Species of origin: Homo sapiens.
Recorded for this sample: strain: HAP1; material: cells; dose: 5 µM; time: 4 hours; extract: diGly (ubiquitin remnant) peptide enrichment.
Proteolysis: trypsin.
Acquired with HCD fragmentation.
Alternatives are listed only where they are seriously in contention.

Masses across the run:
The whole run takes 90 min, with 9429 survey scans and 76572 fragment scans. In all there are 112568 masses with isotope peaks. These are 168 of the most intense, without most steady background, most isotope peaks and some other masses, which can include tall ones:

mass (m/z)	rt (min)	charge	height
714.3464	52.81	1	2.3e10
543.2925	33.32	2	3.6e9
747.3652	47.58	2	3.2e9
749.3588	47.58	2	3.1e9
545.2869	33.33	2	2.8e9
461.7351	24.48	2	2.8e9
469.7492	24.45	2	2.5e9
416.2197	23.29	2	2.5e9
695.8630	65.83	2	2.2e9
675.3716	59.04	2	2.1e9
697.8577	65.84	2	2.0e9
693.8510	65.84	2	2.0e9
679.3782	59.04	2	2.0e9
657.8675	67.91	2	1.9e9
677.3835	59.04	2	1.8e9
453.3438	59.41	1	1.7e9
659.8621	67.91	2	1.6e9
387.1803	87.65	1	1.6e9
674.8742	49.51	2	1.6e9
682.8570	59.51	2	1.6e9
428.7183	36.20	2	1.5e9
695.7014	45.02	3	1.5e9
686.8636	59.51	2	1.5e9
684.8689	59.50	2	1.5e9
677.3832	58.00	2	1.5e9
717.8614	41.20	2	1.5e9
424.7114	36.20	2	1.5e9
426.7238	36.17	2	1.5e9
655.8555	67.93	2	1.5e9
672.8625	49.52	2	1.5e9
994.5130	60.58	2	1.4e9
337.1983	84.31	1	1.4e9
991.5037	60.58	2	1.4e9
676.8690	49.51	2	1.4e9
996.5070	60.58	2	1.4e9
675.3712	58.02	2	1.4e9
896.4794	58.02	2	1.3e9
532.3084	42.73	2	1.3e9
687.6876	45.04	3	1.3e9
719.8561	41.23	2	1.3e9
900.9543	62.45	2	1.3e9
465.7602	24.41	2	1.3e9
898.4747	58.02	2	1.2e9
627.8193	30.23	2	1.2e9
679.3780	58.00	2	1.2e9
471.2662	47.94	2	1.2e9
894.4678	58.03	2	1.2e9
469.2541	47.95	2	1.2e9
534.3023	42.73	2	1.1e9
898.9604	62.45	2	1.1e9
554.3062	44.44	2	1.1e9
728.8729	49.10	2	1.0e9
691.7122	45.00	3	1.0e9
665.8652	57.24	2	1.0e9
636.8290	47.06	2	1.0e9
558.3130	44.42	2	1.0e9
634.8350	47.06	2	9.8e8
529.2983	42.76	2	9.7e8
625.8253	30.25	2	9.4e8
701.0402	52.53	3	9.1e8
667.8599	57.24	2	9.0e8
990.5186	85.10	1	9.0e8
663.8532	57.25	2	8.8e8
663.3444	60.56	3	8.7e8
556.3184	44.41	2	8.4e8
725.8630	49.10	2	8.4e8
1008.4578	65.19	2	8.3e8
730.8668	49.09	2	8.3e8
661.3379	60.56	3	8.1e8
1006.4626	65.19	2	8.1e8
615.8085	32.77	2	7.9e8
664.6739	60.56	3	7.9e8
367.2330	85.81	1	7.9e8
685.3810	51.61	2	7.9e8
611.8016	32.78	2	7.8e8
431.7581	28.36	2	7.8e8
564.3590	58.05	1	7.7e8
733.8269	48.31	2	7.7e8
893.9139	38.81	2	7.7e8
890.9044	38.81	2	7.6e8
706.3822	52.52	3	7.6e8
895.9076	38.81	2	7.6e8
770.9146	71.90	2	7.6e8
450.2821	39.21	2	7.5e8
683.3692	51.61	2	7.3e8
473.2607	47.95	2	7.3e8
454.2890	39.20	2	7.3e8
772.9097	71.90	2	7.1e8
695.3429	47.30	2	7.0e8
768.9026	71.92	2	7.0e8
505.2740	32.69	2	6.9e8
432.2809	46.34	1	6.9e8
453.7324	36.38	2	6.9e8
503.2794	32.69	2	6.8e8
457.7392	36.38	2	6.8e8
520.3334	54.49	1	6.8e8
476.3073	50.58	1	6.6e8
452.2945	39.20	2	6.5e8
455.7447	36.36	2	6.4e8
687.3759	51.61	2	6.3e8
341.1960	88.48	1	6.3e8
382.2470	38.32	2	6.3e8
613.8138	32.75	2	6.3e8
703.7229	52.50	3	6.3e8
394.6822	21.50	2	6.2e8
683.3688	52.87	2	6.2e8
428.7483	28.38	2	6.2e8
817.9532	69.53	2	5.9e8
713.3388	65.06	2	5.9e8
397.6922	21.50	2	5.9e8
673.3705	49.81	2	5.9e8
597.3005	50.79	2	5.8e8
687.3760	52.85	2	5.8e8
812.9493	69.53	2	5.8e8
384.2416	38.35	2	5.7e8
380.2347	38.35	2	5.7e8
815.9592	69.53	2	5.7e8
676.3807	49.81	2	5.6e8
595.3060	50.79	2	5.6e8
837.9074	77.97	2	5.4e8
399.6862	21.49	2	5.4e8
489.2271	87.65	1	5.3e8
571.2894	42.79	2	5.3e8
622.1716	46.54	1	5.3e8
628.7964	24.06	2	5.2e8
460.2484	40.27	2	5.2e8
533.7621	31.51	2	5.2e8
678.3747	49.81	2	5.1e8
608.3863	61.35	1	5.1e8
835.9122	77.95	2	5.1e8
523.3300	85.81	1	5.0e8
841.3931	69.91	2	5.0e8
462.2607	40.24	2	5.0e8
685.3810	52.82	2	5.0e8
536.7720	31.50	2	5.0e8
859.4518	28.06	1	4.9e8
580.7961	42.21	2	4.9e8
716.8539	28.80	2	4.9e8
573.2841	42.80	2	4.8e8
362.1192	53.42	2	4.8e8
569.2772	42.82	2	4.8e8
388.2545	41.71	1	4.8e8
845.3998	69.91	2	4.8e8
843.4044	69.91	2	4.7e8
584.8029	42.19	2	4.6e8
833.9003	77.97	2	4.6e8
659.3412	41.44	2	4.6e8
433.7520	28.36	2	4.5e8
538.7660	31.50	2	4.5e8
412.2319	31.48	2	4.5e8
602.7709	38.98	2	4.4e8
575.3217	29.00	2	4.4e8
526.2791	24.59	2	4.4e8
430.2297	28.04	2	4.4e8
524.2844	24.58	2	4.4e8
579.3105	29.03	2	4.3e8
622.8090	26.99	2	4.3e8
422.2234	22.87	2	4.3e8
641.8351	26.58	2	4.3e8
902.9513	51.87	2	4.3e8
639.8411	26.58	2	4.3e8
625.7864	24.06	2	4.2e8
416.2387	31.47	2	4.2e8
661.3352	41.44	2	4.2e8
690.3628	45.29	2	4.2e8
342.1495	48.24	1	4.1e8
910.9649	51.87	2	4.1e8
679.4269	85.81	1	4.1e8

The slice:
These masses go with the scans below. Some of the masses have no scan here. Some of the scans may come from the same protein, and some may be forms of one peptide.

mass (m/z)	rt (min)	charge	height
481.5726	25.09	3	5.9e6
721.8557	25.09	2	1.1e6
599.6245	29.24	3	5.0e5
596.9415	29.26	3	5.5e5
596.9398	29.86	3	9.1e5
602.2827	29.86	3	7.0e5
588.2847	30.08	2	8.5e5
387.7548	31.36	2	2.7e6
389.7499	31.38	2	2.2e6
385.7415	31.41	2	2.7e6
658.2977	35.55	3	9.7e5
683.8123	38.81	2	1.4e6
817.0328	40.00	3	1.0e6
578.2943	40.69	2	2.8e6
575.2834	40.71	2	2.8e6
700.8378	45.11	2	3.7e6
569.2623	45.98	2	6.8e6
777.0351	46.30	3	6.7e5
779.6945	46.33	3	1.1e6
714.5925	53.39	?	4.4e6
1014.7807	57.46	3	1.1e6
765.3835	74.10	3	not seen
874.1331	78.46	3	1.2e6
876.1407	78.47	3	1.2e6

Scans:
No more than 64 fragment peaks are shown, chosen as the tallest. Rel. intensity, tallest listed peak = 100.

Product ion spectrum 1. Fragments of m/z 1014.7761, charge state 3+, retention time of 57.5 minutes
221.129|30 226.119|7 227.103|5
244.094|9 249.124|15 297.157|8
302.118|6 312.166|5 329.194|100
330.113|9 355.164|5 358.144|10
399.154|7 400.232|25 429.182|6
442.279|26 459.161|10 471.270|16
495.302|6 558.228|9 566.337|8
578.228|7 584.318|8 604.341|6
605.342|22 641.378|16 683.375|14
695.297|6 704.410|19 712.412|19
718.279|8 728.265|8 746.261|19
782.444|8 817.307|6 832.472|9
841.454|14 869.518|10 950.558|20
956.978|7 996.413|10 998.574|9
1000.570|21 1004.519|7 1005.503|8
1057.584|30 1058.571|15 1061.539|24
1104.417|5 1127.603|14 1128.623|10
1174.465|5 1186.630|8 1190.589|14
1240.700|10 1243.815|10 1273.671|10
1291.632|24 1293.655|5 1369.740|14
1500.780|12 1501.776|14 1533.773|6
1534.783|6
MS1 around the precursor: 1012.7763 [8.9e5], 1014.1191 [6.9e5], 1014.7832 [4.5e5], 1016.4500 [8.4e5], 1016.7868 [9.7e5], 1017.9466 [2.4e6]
Peptide call: no reliable match

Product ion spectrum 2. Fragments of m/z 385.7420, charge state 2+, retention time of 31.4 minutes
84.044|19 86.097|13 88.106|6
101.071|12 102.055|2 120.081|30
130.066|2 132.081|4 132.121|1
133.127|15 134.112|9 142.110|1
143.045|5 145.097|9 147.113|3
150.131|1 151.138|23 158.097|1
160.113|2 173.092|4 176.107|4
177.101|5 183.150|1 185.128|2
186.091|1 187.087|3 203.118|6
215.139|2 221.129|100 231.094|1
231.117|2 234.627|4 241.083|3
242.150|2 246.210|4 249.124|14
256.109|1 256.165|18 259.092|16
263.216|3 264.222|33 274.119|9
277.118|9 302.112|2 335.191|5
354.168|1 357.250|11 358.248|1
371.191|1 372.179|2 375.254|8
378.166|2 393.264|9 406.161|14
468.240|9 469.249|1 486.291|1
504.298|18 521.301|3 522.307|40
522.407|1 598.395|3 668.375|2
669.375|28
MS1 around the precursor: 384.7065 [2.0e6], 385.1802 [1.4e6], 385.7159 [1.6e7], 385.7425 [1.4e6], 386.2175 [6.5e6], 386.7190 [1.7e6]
Peptide call: TALQPLK - favoured
Interpreted peaks: imm(Q-NH3) (84.044); imm(L/I) (86.097); imm(Q) (101.071); a2 (145.097); y1 (147.113); b2 (173.092); y3 (357.250); y5 (598.395)

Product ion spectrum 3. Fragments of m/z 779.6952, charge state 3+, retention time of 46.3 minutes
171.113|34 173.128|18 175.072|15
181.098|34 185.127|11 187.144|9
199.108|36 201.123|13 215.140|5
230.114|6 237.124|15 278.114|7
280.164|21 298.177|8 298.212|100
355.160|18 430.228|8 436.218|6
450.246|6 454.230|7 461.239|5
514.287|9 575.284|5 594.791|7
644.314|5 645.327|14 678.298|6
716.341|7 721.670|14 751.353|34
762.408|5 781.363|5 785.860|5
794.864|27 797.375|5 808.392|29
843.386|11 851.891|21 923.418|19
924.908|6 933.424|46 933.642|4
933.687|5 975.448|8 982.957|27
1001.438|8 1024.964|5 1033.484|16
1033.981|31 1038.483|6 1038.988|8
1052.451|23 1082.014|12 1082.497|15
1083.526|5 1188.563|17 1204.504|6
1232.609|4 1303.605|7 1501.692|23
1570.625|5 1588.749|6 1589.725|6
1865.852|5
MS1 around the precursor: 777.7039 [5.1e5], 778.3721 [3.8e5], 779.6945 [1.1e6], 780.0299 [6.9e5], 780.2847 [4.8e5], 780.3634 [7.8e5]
Peptide call: SSPTVYNSPTDK(+8.01)EDYMTDLR(+10.01) - secure
Interpreted peaks: internal PT-CO (171.113); internal TV-CO (173.128); b2 (175.072); internal PT-H2O (181.098); y1 (185.127); internal PT (199.108); internal TV (201.123); internal YN (278.114); internal PTV-H2O (280.164); internal PTV (298.177); y2 (298.212); b4-H2O (355.160); internal PTDK(+8.01) (450.246); b5-H2O (454.230); internal PTVY (461.239); y4 (514.287); internal PTVYN (575.284); y9++ (594.791); y5 (645.327); y18+++ (721.670); y12++ (751.353); y13-H2O++ (785.860); y13++ (794.864); y6 (808.392); y14-NH3++ (843.386); y14++ (851.891); y7 (923.418); y15-NH3++ (924.908); b9 (933.424); y16++ (982.957); y17-NH3++ (1024.964); y17++ (1033.484); y17++ M+1 (1033.981); y8 (1052.451); y18++ (1082.014); y9 (1188.563); y10 (1303.605); y12 (1501.692); y13 (1588.749); y15 (1865.852)

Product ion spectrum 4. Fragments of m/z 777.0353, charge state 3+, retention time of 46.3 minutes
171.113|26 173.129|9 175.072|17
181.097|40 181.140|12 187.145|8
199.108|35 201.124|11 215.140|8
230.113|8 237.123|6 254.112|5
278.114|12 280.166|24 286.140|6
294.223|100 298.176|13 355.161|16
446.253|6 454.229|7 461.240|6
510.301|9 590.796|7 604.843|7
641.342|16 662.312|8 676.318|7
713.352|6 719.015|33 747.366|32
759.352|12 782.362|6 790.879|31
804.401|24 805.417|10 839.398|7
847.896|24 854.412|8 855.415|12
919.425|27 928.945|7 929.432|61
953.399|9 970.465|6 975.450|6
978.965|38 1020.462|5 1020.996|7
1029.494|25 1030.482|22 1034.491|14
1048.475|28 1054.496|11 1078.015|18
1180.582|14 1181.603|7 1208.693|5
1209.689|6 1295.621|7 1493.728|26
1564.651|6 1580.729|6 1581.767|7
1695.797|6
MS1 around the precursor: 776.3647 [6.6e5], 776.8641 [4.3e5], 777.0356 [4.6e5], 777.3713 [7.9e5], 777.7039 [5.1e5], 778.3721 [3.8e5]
Compared with scan 3, the neutral mass is about 7.98 Da lighter. The peaks in common include that scan's b2. Shifted by that mass, divided by the ion's charge: scan 3's y9 to 1180.582, y9++ to 590.796, y10 to 1295.621, y12 to 1493.728, y12++ to 747.366.
Peptide call: SSPTVYNSPTDK(+4.03)EDYMTDLR(+6.02) - secure
Interpreted peaks: internal PT-CO (171.113); internal TV-CO (173.129); b2 (175.072); internal PT-H2O (181.097); y1 (181.140); internal PT (199.108); internal TV (201.124); b3-H2O (254.112); internal YN (278.114); internal PTV-H2O (280.166); internal SPT (286.140); y2 (294.223); internal PTV (298.176); b4-H2O (355.161); internal PTDK(+4.03) (446.253); b5-H2O (454.229); internal PTVY (461.240); y4 (510.301); y9++ (590.796); y5 (641.342); internal PTVYNS (662.312); y18+++ (719.015); y12++ (747.366); y13-NH3++ (782.362); y13++ (790.879); y6 (804.401); y14-NH3++ (839.398); y14++ (847.896); y7 (919.425); y15++ (929.432); y16-NH3++ (970.465); y16++ (978.965); y17-NH3++ (1020.996); y17++ (1029.494); b10 (1034.491); y8 (1048.475); y18++ (1078.015); y9 (1180.582); y10 (1295.621); y12 (1493.728); y13 (1580.729)

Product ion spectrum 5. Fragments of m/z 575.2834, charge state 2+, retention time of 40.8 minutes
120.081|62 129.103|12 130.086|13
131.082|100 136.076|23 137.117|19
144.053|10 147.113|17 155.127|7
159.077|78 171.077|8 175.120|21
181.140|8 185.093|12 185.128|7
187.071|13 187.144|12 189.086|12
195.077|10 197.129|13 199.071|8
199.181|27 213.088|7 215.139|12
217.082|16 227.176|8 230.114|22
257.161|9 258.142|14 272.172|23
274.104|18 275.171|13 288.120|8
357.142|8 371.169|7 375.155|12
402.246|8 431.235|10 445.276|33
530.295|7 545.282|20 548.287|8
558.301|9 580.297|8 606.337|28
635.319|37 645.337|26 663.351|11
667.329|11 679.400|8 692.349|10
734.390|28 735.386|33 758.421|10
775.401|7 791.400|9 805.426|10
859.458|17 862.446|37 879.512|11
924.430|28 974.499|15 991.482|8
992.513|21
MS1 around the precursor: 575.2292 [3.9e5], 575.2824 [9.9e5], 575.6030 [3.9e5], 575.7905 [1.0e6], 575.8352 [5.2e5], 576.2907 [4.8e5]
Peptide call: TGEGAVSLMER - secure
Interpreted peaks: a2 (131.082); b2 (159.077); y1 (175.120); b3 (288.120); internal VSLM (431.235); y4 (548.287); y5 (635.319); y6 (734.390); y7 (805.426); y8 (862.446); y9 (991.482)

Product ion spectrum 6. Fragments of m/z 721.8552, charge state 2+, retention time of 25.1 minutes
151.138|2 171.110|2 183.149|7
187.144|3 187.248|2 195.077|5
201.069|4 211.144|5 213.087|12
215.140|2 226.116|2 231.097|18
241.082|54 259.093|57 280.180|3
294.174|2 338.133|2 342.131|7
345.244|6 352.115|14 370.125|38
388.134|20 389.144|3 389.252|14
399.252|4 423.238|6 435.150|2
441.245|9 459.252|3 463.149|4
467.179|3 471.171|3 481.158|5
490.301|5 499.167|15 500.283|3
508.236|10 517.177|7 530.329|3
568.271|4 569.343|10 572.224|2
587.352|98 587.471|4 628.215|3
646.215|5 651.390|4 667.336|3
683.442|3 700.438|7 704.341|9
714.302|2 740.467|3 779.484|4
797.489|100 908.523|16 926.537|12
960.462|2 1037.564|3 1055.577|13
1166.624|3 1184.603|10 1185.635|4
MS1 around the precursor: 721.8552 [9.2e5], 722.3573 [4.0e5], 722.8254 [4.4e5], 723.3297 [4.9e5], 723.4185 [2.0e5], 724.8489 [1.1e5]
Peptide call: EEEEEPLPTK(+114.04)K - favoured / EEEEEPLPTKK(+114.04) - outside chance
Interpreted peaks under the best match: internal PL-CO (183.149); internal PL (211.144); a2 (231.097); b2-H2O (241.082); b2 (259.093); b3-H2O (370.125); b3 (388.134); y2 (389.252); y6++ (399.252); internal PTK(+114.04)-H2O (423.238); internal PTK(+114.04) (441.245); y3 (490.301); b4-H2O (499.167); b4 (517.177); y4-H2O (569.343); y4 (587.352); b5-H2O (628.215); b5 (646.215); y5 (700.438); y6-H2O (779.484); y6 (797.489); y7-H2O (908.523); y7 (926.537); y8-H2O (1037.564); y8 (1055.577); y9-H2O (1166.624); y9 (1184.603)

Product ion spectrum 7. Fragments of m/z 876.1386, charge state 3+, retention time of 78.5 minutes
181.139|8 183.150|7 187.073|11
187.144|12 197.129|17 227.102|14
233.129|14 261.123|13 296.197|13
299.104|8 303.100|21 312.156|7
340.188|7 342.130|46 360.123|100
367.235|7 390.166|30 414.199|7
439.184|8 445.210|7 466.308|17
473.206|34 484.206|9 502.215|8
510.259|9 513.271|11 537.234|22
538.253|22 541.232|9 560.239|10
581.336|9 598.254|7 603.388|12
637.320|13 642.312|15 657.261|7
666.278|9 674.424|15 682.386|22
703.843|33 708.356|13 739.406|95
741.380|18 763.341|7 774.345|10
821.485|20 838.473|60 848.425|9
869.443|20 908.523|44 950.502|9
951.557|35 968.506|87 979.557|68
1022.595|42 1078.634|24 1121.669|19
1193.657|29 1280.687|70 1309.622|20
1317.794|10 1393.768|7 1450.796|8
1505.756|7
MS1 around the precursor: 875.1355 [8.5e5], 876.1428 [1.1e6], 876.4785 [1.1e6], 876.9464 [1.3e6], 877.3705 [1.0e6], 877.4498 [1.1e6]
Peptide call: SPTGAVEVQVPEDPVVALVGTDATLR(+6.02) - secure
Interpreted peaks: y1 (181.139); internal PVV (296.197); internal DPV (312.156); internal PED (342.130); internal PVVA (367.235); b5 (414.199); internal PEDP (439.184); y4 (466.308); b6 (513.271); internal PEDPV (538.253); y5 (581.336); internal PEDPVV (637.320); b7 (642.312); y6 (682.386); y7 (739.406); b8 (741.380); y8 (838.473); b9 (869.443); b10-H2O (950.502); y9 (951.557); b10 (968.506); y10 (1022.595); y11 (1121.669); b13 (1309.622); y13 (1317.794); b15 (1505.756)

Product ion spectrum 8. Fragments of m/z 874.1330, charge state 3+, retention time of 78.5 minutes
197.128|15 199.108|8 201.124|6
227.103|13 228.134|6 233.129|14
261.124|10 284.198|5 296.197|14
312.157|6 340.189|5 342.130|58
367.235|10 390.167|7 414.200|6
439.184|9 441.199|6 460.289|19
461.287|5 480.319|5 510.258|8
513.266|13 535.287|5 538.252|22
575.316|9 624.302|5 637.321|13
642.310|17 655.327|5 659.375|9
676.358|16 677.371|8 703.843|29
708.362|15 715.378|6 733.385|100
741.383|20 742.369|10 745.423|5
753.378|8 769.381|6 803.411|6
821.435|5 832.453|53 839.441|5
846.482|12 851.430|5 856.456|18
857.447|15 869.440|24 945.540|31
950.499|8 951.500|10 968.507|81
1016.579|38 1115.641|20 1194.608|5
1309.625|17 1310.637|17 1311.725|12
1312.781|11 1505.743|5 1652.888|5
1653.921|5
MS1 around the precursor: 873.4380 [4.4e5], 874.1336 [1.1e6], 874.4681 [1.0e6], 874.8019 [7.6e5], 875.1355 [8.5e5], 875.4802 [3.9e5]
Compared with scan 7, this peptide measures about 6.02 Da lighter. Shared peaks include scan 7's b5, b6, b7, b8, b9, b10, b13 and b15. Moved by the same mass: that scan's y4 to 460.289, y5 to 575.316, y6 to 676.358, y7 to 733.385, y8 to 832.453.
Peptide call: SPTGAVEVQVPEDPVVALVGTDATLR - secure
Interpreted peaks: internal VP (197.128); internal PT (199.108); internal PE (227.103); internal VQ (228.134); internal VAL (284.198); internal PVV (296.197); internal DPV (312.157); internal PED (342.130); internal PVVA (367.235); b5 (414.200); internal PEDP (439.184); internal VPED (441.199); y4 (460.289); internal PVVAL (480.319); b6 (513.266); internal PEDPV (538.252); y5 (575.316); b7-H2O (624.302); internal PEDPVV (637.321); b7 (642.310); y6 (676.358); y7-H2O (715.378); y7 (733.385); b8 (741.383); y8 (832.453); b9-H2O (851.430); b9 (869.440); y9 (945.540); b10-H2O (950.499); b10 (968.507); y10 (1016.579); y11 (1115.641); b12 (1194.608); b13 (1309.625); b13 M+1 (1310.637); b15 (1505.743); y16 (1652.888)

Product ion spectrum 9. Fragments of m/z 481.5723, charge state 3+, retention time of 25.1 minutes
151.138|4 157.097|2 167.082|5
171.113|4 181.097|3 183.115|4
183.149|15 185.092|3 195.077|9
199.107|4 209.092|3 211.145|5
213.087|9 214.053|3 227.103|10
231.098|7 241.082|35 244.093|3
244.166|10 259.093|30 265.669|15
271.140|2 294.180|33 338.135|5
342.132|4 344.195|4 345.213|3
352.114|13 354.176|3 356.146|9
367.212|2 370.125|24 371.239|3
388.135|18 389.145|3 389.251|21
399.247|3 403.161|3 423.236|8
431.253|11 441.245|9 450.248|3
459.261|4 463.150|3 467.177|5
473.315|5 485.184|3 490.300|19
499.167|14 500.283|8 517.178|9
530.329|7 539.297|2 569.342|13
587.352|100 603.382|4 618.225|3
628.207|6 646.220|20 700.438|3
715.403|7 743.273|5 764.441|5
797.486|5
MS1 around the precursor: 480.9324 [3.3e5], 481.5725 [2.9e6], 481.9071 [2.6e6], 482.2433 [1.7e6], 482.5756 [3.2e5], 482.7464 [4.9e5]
Peptide call: EEEEEPLPTK(+114.04)K - probable
Interpreted peaks: internal PT-CO (171.113); internal PT-H2O (181.097); internal PL-CO (183.149); internal PT (199.107); internal EP-H2O (209.092); internal PL (211.145); internal EP (227.103); a2 (231.098); b2-H2O (241.082); b2 (259.093); y4++ (294.180); internal EEP-H2O (338.135); internal TK(+114.04) (344.195); internal EEP (356.146); b3-H2O (370.125); y2-H2O (371.239); b3 (388.135); y2 (389.251); y6++ (399.247); internal PTK(+114.04)-H2O (423.236); internal PTK(+114.04) (441.245); y3 (490.300); b4-H2O (499.167); b4 (517.178); y4-H2O (569.342); y4 (587.352); a5 (618.225); b5-H2O (628.207); b5 (646.220); y5 (700.438); b6 (743.273); y6 (797.486)

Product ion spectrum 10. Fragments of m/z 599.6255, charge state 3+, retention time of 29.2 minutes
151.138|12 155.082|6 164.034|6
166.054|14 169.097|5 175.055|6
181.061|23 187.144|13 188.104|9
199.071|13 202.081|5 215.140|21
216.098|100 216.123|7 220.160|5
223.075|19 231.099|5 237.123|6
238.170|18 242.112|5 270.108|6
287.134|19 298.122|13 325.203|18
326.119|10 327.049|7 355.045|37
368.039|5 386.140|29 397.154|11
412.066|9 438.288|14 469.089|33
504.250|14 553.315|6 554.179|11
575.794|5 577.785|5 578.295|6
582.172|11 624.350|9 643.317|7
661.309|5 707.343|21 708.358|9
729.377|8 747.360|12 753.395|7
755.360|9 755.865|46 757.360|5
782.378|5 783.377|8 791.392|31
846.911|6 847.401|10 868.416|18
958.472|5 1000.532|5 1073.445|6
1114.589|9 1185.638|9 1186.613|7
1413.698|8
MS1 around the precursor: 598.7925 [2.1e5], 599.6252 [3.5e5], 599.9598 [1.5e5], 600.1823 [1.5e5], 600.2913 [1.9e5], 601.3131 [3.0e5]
Peptide call: SQAPC[+125.0477]ANK[+4.0251]DEADLSSK[+4.0251] - probable
Interpreted peaks: y1 (151.138); internal AP (169.097); a2 (188.104); b2-NH3 (199.071); b2 (216.098); y2-H2O (220.160); y2 (238.170); b3-NH3 (270.108); b3 (287.134); internal PC[+125.0477]-CO (298.122); y3 (325.203); internal PC[+125.0477] (326.119); internal APC[+125.0477] (397.154); y4 (438.288); y13+++ (504.250); y5 (553.315); y6 (624.350); internal PC[+125.0477]ANK[+4.0251] (643.317); y12++ (707.343); y13-NH3++ (747.360); y7 (753.395); y13++ (755.865); y14-H2O++ (782.378); y14++ (791.392); y15-NH3++ (846.911); y8 (868.416); y9 (1000.532); y10 (1114.589); y11 (1185.638); y12 (1413.698)

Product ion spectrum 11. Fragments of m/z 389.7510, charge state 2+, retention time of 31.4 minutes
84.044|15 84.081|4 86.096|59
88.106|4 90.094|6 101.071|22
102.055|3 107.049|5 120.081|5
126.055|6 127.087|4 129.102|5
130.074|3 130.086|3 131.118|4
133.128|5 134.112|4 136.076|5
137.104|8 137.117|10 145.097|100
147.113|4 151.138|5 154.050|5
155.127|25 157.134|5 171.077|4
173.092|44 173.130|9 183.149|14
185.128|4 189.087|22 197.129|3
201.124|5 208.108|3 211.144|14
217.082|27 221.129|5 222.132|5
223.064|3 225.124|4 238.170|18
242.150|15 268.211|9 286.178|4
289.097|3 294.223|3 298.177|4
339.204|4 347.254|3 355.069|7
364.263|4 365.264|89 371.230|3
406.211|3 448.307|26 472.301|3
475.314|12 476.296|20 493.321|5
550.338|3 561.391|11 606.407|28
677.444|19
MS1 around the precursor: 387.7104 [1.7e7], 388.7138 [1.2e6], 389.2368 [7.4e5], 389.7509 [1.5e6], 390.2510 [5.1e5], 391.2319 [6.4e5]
Peptide call: TALQPLK(+8.01) - secure
Interpreted peaks: imm(Q-NH3) (84.044); imm(L/I) (86.096); imm(Q) (101.071); y1-H2O (137.117); a2 (145.097); y1 (155.127); internal AL-CO (157.134); b2 (173.092); internal PL-CO (183.149); internal AL (185.128); internal PL (211.144); internal LQ (242.150); y2 (268.211); b3 (286.178); internal LQP (339.204); y3-H2O (347.254); y3 (365.264); y4-H2O (475.314); y4-NH3 (476.296); y4 (493.321); y5 (606.407); y6 (677.444)

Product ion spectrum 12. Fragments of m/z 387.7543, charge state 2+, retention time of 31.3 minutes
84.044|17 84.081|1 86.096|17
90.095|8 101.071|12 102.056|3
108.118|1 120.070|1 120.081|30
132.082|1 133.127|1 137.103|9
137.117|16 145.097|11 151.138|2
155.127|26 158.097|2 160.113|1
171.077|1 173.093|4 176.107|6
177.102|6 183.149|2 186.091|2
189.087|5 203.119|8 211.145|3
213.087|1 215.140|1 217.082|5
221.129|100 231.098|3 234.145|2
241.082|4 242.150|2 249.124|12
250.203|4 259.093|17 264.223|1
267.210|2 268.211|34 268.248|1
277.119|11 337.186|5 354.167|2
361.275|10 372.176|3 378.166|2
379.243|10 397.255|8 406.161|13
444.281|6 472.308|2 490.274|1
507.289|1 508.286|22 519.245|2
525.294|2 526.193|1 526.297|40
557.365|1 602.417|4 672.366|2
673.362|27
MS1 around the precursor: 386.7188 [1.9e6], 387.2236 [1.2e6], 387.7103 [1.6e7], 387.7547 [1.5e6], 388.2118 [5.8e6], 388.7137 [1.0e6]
Peptide call: TALQPLK(+4.03) - uncertain
Interpreted peaks: imm(Q-NH3) (84.044); imm(L/I) (86.096); imm(Q) (101.071); y1-H2O (133.127); a2 (145.097); y1 (151.138); b2 (173.093); y2 (264.223); y3 (361.275); parent-NH3++ (379.243); y4-NH3 (472.308); y5 (602.417)

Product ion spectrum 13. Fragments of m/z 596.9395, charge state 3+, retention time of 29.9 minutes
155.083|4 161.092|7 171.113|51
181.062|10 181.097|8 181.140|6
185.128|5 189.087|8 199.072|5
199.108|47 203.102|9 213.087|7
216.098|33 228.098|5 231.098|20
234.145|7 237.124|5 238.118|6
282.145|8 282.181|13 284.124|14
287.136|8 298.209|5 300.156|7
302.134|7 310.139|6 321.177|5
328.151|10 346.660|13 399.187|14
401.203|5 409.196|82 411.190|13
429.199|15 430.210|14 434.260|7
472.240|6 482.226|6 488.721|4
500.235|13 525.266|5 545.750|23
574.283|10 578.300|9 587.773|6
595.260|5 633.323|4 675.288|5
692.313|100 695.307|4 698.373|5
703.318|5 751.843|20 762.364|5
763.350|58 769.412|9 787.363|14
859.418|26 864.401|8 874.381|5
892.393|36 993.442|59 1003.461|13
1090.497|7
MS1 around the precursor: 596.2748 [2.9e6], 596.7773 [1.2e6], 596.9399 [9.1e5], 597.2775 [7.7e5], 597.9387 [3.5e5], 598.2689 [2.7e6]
Against scan 10, the neutral mass is about 8.06 Da lighter. The peaks in common include that scan's b2 and b3. Shifted by that mass, divided by the ion's charge: scan 10's y12++ to 703.318, y13++ to 751.843, y14++ to 787.363.
Peptide call: SQAPC[+125.0477]ANKDEADLSSK - probable
Interpreted peaks: y3++ (161.092); b2-NH3 (199.072); b2 (216.098); y2 (234.145); b3 (287.136); y3 (321.177); y4 (434.260); y12++ (703.318); y13++ (751.843); y14++ (787.363); y8 (864.401)

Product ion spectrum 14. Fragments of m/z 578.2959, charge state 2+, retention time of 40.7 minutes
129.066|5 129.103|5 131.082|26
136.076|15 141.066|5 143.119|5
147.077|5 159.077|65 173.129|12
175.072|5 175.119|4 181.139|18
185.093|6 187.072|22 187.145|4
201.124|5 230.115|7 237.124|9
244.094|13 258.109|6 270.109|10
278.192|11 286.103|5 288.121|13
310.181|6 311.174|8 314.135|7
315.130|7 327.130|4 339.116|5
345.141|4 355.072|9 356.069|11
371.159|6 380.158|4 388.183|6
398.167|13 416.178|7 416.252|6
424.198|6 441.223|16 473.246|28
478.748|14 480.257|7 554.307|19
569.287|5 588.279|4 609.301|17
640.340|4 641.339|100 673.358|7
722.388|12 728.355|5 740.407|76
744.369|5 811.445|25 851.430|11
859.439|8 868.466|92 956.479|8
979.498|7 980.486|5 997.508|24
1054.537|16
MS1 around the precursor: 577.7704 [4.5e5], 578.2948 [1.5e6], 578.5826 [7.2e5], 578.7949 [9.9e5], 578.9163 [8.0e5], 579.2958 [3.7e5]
Relative to scan 5, the neutral mass is about 6.02 Da heavier. The peaks in common include that scan's b2 and b3. Moved by the same mass: that scan's y1 to 181.139, y4 to 554.307, y5 to 641.339, y6 to 740.407, y7 to 811.445.
Peptide call: TGEGAVSLMER(+6.02) - secure
Interpreted peaks: internal GA (129.066); a2 (131.082); b2-H2O (141.066); b2 (159.077); internal SL-CO (173.129); y1 (181.139); internal GE (187.072); internal SL (201.124); internal GEG (244.094); internal EGA (258.109); b3-H2O (270.109); b3 (288.121); y2 (310.181); internal GEGA (315.130); b4-H2O (327.130); b4 (345.141); a5 (388.183); b5-H2O (398.167); b5 (416.178); y3-NH3 (424.198); y3 (441.223); y4 (554.307); parent-H2O++ (569.287); y5 (641.339); y6 (740.407); y7 (811.445); y8 (868.466); y9-H2O (979.498); y9-NH3 (980.486); y9 (997.508); y10 (1054.537)

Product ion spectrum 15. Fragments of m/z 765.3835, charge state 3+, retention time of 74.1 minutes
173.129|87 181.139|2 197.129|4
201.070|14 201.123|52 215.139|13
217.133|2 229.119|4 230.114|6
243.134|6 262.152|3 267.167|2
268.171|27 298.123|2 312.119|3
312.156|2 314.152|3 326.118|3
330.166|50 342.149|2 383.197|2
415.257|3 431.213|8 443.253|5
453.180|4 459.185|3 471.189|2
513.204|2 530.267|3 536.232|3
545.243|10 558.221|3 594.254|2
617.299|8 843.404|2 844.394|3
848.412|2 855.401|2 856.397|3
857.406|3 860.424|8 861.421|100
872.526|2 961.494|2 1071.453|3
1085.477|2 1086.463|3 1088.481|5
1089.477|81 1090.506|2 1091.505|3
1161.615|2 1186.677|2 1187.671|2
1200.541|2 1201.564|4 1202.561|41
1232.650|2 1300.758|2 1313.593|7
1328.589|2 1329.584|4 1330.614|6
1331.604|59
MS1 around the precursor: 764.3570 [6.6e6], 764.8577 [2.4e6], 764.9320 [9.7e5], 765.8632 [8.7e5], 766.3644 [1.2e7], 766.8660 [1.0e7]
Peptide call: (-17.03)-QAEFFLSQQASLLKNDETK(+114.04) - probable
Interpreted peaks: b3 (312.119); b4 (459.185); y6 (848.412); y7 (961.494); y9 (1161.615); y10 (1232.650)

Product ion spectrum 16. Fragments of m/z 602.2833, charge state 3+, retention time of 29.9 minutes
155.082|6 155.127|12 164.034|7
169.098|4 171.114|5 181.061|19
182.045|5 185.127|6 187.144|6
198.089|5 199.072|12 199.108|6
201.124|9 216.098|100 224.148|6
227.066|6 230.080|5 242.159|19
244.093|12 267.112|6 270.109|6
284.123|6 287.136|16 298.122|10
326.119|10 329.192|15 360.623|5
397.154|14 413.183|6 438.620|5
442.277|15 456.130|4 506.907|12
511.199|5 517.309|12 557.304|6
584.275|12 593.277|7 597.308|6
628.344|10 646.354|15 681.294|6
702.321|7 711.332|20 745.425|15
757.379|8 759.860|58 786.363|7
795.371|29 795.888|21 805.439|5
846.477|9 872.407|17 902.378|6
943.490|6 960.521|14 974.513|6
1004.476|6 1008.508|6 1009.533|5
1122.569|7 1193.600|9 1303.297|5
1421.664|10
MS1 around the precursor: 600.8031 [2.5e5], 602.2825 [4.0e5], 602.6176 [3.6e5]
Compared with scan 13, the neutral mass is about 16.03 Da heavier. Recurring here: scan 13's b2 and b3. Moved by the same mass, divided by the ion's charge: scan 13's y12++ to 711.332, y13++ to 759.860, y14++ to 795.371.
Peptide call: SQAPC[+125.0477]ANK[+8.0142]DEADLSSK[+8.0142] - probable
Interpreted peaks: y1 (155.127); internal AP (169.098); b2-H2O (198.089); b2-NH3 (199.072); internal LS (201.124); b2 (216.098); y2-H2O (224.148); y2 (242.159); b3-NH3 (270.109); b3 (287.136); internal PC[+125.0477]-CO (298.122); internal PC[+125.0477] (326.119); y3 (329.192); internal APC[+125.0477] (397.154); y4 (442.277); y13+++ (506.907); internal PC[+125.0477]AN (511.199); y5 (557.304); y11++ (597.308); y6 (628.344); y12-H2O++ (702.321); y12++ (711.332); y7 (757.379); y13++ (759.860); y14-H2O++ (786.363); y14++ (795.371); y8 (872.407); y9 (1008.508); y10 (1122.569); y11 (1193.600); y12 (1421.664)

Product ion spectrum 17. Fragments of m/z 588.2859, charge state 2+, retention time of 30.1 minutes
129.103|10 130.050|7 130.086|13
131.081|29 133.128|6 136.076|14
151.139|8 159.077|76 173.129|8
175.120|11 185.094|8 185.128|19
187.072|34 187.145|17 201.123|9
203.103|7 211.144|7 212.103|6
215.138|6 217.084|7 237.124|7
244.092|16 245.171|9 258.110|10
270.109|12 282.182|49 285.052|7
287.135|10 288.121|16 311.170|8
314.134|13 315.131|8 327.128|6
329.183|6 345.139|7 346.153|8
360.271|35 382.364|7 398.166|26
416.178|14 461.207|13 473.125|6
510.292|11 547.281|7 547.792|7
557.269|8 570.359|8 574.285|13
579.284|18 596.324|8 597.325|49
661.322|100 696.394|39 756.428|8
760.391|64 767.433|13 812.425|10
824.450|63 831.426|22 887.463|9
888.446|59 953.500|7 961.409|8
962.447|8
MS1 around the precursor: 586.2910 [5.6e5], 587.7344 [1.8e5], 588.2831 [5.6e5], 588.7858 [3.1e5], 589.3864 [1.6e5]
Against scan 5, this peptide measures about 26.00 Da heavier. Shared peaks include scan 5's b2 and b3. Shifted by that mass: that scan's y4 to 574.285, y5 to 661.322, y6 to 760.391, y7 to 831.426, y8 to 888.446.
Peptide call: TGEGAVSLM(+15.99)ER(+10.01) - secure
Interpreted peaks: a2 (131.081); b2 (159.077); internal SL-CO (173.129); y1 (185.128); internal GE (187.072); internal SL (201.123); internal GEG (244.092); internal EGA (258.110); b3-H2O (270.109); b3 (288.121); internal GEGA (315.131); b4-H2O (327.128); b4 (345.139); b5-H2O (398.166); b5 (416.178); y3 (461.207); y4-CH4SO (510.292); y4-NH3 (557.269); y4 (574.285); parent-H2O++ (579.284); y5-CH4SO (597.325); y5 (661.322); y6-CH4SO (696.394); y6 (760.391); y7-CH4SO (767.433); y8-CH4SO (824.450); y7 (831.426); y8 (888.446); y9-CH4SO (953.500)

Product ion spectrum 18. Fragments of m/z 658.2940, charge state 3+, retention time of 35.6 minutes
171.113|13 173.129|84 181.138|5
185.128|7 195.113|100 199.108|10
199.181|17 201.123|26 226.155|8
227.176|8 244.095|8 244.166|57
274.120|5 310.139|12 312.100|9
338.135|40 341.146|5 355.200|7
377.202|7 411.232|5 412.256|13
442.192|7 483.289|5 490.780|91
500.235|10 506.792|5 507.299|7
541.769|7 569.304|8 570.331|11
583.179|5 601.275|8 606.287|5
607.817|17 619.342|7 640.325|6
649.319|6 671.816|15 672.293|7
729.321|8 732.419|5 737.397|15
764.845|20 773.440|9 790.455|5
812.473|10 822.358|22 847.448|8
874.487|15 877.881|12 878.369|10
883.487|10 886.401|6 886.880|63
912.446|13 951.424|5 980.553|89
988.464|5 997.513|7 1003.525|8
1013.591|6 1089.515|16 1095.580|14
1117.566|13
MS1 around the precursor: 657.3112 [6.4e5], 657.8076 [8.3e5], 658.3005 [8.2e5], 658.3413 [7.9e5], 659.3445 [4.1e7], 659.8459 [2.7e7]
Peptide call: TVEDADMELTSR(+10.01)DEGER(+10.01) - secure
Interpreted peaks: a2 (173.129); y1 (185.128); b2 (201.123); y4 (500.235); y9++ (541.769); y10++ (606.287); y11++ (671.816); y12++ (729.321); y13++ (764.845); y14++ (822.358); y15-H2O++ (877.881); y15-NH3++ (878.369); y15++ (886.880)

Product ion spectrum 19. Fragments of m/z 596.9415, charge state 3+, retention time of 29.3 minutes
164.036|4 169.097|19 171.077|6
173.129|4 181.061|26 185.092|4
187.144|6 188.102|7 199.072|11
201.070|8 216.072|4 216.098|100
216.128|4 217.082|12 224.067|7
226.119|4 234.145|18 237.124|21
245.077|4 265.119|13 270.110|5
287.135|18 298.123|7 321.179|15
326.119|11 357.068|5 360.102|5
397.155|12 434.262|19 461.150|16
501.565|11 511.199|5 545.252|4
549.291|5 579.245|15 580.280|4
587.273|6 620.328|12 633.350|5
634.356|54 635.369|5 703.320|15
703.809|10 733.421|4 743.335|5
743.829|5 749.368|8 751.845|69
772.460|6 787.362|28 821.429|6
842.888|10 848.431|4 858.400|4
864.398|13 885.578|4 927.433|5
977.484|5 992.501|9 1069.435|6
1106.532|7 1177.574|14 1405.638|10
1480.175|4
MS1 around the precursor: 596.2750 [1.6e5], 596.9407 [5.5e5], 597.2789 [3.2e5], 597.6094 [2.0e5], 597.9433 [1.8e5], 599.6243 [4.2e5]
The same precursor as scan 13. The peaks in common include that scan's b3, y2, y3, y4, y8, y12++, y13++ and y14++.
Peptide call: SQAPC[+125.0477]ANKDEADLSSK - probable
Interpreted peaks: internal AP (169.097); a2 (188.102); b2-NH3 (199.072); b2 (216.098); internal DE-CO (217.082); y2 (234.145); internal DE (245.077); b3-NH3 (270.110); b3 (287.135); internal PC[+125.0477]-CO (298.123); y3 (321.179); internal PC[+125.0477] (326.119); internal APC[+125.0477] (397.155); y4 (434.262); y13+++ (501.565); internal PC[+125.0477]AN (511.199); y10-NH3++ (545.252); y5 (549.291); y11-H2O++ (580.280); y6 (620.328); y12++ (703.320); y13-NH3++ (743.335); y7 (749.368); y13++ (751.845); y14++ (787.362); y15-NH3++ (842.888); y8 (864.398); y9 (992.501); y10 (1106.532); y11 (1177.574); y12 (1405.638)

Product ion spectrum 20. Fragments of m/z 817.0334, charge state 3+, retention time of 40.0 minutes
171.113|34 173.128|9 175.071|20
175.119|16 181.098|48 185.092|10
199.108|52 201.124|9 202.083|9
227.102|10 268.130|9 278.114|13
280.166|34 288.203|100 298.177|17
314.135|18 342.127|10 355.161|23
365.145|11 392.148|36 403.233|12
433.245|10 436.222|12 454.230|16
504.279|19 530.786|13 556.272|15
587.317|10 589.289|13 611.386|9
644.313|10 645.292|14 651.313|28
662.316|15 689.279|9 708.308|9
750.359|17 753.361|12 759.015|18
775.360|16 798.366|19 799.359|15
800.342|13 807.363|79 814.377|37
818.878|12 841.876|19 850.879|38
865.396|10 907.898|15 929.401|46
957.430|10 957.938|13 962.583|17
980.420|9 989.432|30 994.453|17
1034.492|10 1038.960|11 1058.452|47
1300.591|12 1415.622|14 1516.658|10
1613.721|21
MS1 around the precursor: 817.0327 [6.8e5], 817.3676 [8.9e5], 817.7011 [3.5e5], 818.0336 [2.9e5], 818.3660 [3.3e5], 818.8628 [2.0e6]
Against scan 3, the neutral mass is about 112.01 Da heavier. Recurring here: scan 3's b2. Moved by the same mass, divided by the ion's charge: that scan's y9 to 1300.591, y10 to 1415.622, y12 to 1613.721, y12++ to 807.363, y13++ to 850.879.
Peptide call: SSPTVYNSPTDK(+114.04)EDYM(+15.99)TDLR - secure
Interpreted peaks: internal PT-CO (171.113); internal TV-CO (173.128); b2 (175.071); y1 (175.119); internal PT-H2O (181.098); internal SP (185.092); internal PT (199.108); internal TV (201.124); internal NS (202.083); internal YN (278.114); internal PTV-H2O (280.166); y2 (288.203); internal PTV (298.177); internal PTD (314.135); b4-H2O (355.161); internal YNS (365.145); y3 (403.233); b5-H2O (454.230); y4 (504.279); internal PTDK(+114.04) (556.272); y5-CH4SO (587.317); y5 (651.313); internal PTVYNS (662.316); y10++ (708.308); y18+++ (759.015); y12-CH4SO++ (775.360); y12-H2O++ (798.366); internal PTDK(+114.04)ED (800.342); y12++ (807.363); y6 (814.377); y13-CH4SO++ (818.878); y13-H2O++ (841.876); y13++ (850.879); y14++ (907.898); y7 (929.401); y15-CH4SO++ (957.430); y15-CH4SO++ M+1 (957.938); y15-H2O++ (980.420); y15++ (989.432); y8-CH4SO (994.453); b10 (1034.492); y16++ (1038.960); y8 (1058.452); y9 (1300.591); y10 (1415.622); y11 (1516.658); y12 (1613.721)

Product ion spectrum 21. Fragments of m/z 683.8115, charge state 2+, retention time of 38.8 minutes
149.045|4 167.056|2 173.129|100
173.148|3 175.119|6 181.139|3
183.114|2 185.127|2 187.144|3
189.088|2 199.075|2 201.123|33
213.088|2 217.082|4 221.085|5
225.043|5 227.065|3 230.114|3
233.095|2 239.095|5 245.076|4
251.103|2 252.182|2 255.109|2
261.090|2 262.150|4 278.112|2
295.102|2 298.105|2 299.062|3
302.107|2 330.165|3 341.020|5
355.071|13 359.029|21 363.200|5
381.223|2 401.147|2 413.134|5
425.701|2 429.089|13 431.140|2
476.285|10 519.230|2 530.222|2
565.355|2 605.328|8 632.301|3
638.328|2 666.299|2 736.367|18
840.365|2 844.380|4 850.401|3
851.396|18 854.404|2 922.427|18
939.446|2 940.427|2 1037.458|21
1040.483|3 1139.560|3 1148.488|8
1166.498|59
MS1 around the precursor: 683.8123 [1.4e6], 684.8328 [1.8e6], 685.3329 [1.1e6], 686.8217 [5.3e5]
Peptide call: TVEDADMELTSR - secure
Interpreted peaks: a2 (173.129); y1 (175.119); b2-H2O (183.114); internal TS (189.088); b2 (201.123); internal ED-CO (217.082); internal ED-H2O (227.065); internal ME-CO (233.095); internal ED (245.076); internal ME (261.090); y2 (262.150); b3 (330.165); y3 (363.200); internal EDAD (431.140); y4 (476.285); y9++ (519.230); y5 (605.328); y6 (736.367); y7 (851.396); y8 (922.427); y9 (1037.458); y10-H2O (1148.488); y10 (1166.498)

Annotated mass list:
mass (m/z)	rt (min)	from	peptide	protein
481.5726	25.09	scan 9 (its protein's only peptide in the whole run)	EEEEEPLPTK(+114.04)K	ANTXR2 (rests on one peptide)
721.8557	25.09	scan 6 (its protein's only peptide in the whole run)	EEEEEPLPTK(+114.04)K (site uncertain)	ANTXR2 (rests on one peptide)
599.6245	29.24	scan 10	SQAPC[+125.0477]ANK[+4.0251]DEADLSSK[+4.0251]	TMEM209
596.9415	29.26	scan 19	SQAPC[+125.0477]ANKDEADLSSK	TMEM209
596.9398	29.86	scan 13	SQAPC[+125.0477]ANKDEADLSSK	TMEM209
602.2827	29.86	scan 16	SQAPC[+125.0477]ANK[+8.0142]DEADLSSK[+8.0142]	TMEM209
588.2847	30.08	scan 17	TGEGAVSLM(+15.99)ER(+10.01)	ANAPC5
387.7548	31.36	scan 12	TALQPLK(+4.03) (only a guess)	CD276, if the peptide is right
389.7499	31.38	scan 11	TALQPLK(+8.01)	CD276
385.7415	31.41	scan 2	TALQPLK (uncertain)	CD276, if the peptide is right
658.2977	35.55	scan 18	TVEDADMELTSR(+10.01)DEGER(+10.01)	ANAPC5
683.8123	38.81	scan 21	TVEDADMELTSR	ANAPC5
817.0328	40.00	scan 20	SSPTVYNSPTDK(+114.04)EDYM(+15.99)TDLR	TMEM209
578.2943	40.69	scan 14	TGEGAVSLMER(+6.02)	ANAPC5
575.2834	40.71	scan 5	TGEGAVSLMER	ANAPC5
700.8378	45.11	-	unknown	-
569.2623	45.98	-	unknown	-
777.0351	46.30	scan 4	SSPTVYNSPTDK(+4.03)EDYMTDLR(+6.02)	TMEM209
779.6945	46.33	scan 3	SSPTVYNSPTDK(+8.01)EDYMTDLR(+10.01)	TMEM209
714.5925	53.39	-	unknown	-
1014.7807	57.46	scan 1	unknown	-
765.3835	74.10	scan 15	(-17.03)-QAEFFLSQQASLLKNDETK(+114.04)	ANAPC5
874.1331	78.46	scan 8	SPTGAVEVQVPEDPVVALVGTDATLR	CD276
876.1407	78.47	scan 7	SPTGAVEVQVPEDPVVALVGTDATLR(+6.02)	CD276

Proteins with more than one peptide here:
- Scans 3, 4, 10, 13, 16, 19 and 20: 2 peptides of Transmembrane protein 209 (TMEM209, Q96SK2). These scans cover residues 221-240 and 297-312 of its 561 residues.
- Scans 5, 14, 15, 17, 18 and 21: 4 peptides of Anaphase-promoting complex subunit 5 (ANAPC5, Q9UJX4). These scans cover residues 47-57, 169-185 and 211-229 of its 755 residues.
- Scans 7, 8 and 11: 2 peptides of CD276 antigen (CD276, Q5ZPR3). These scans cover residues 242-267 and 515-521 of its 534 residues. Scans 2 and 12 may belong here too.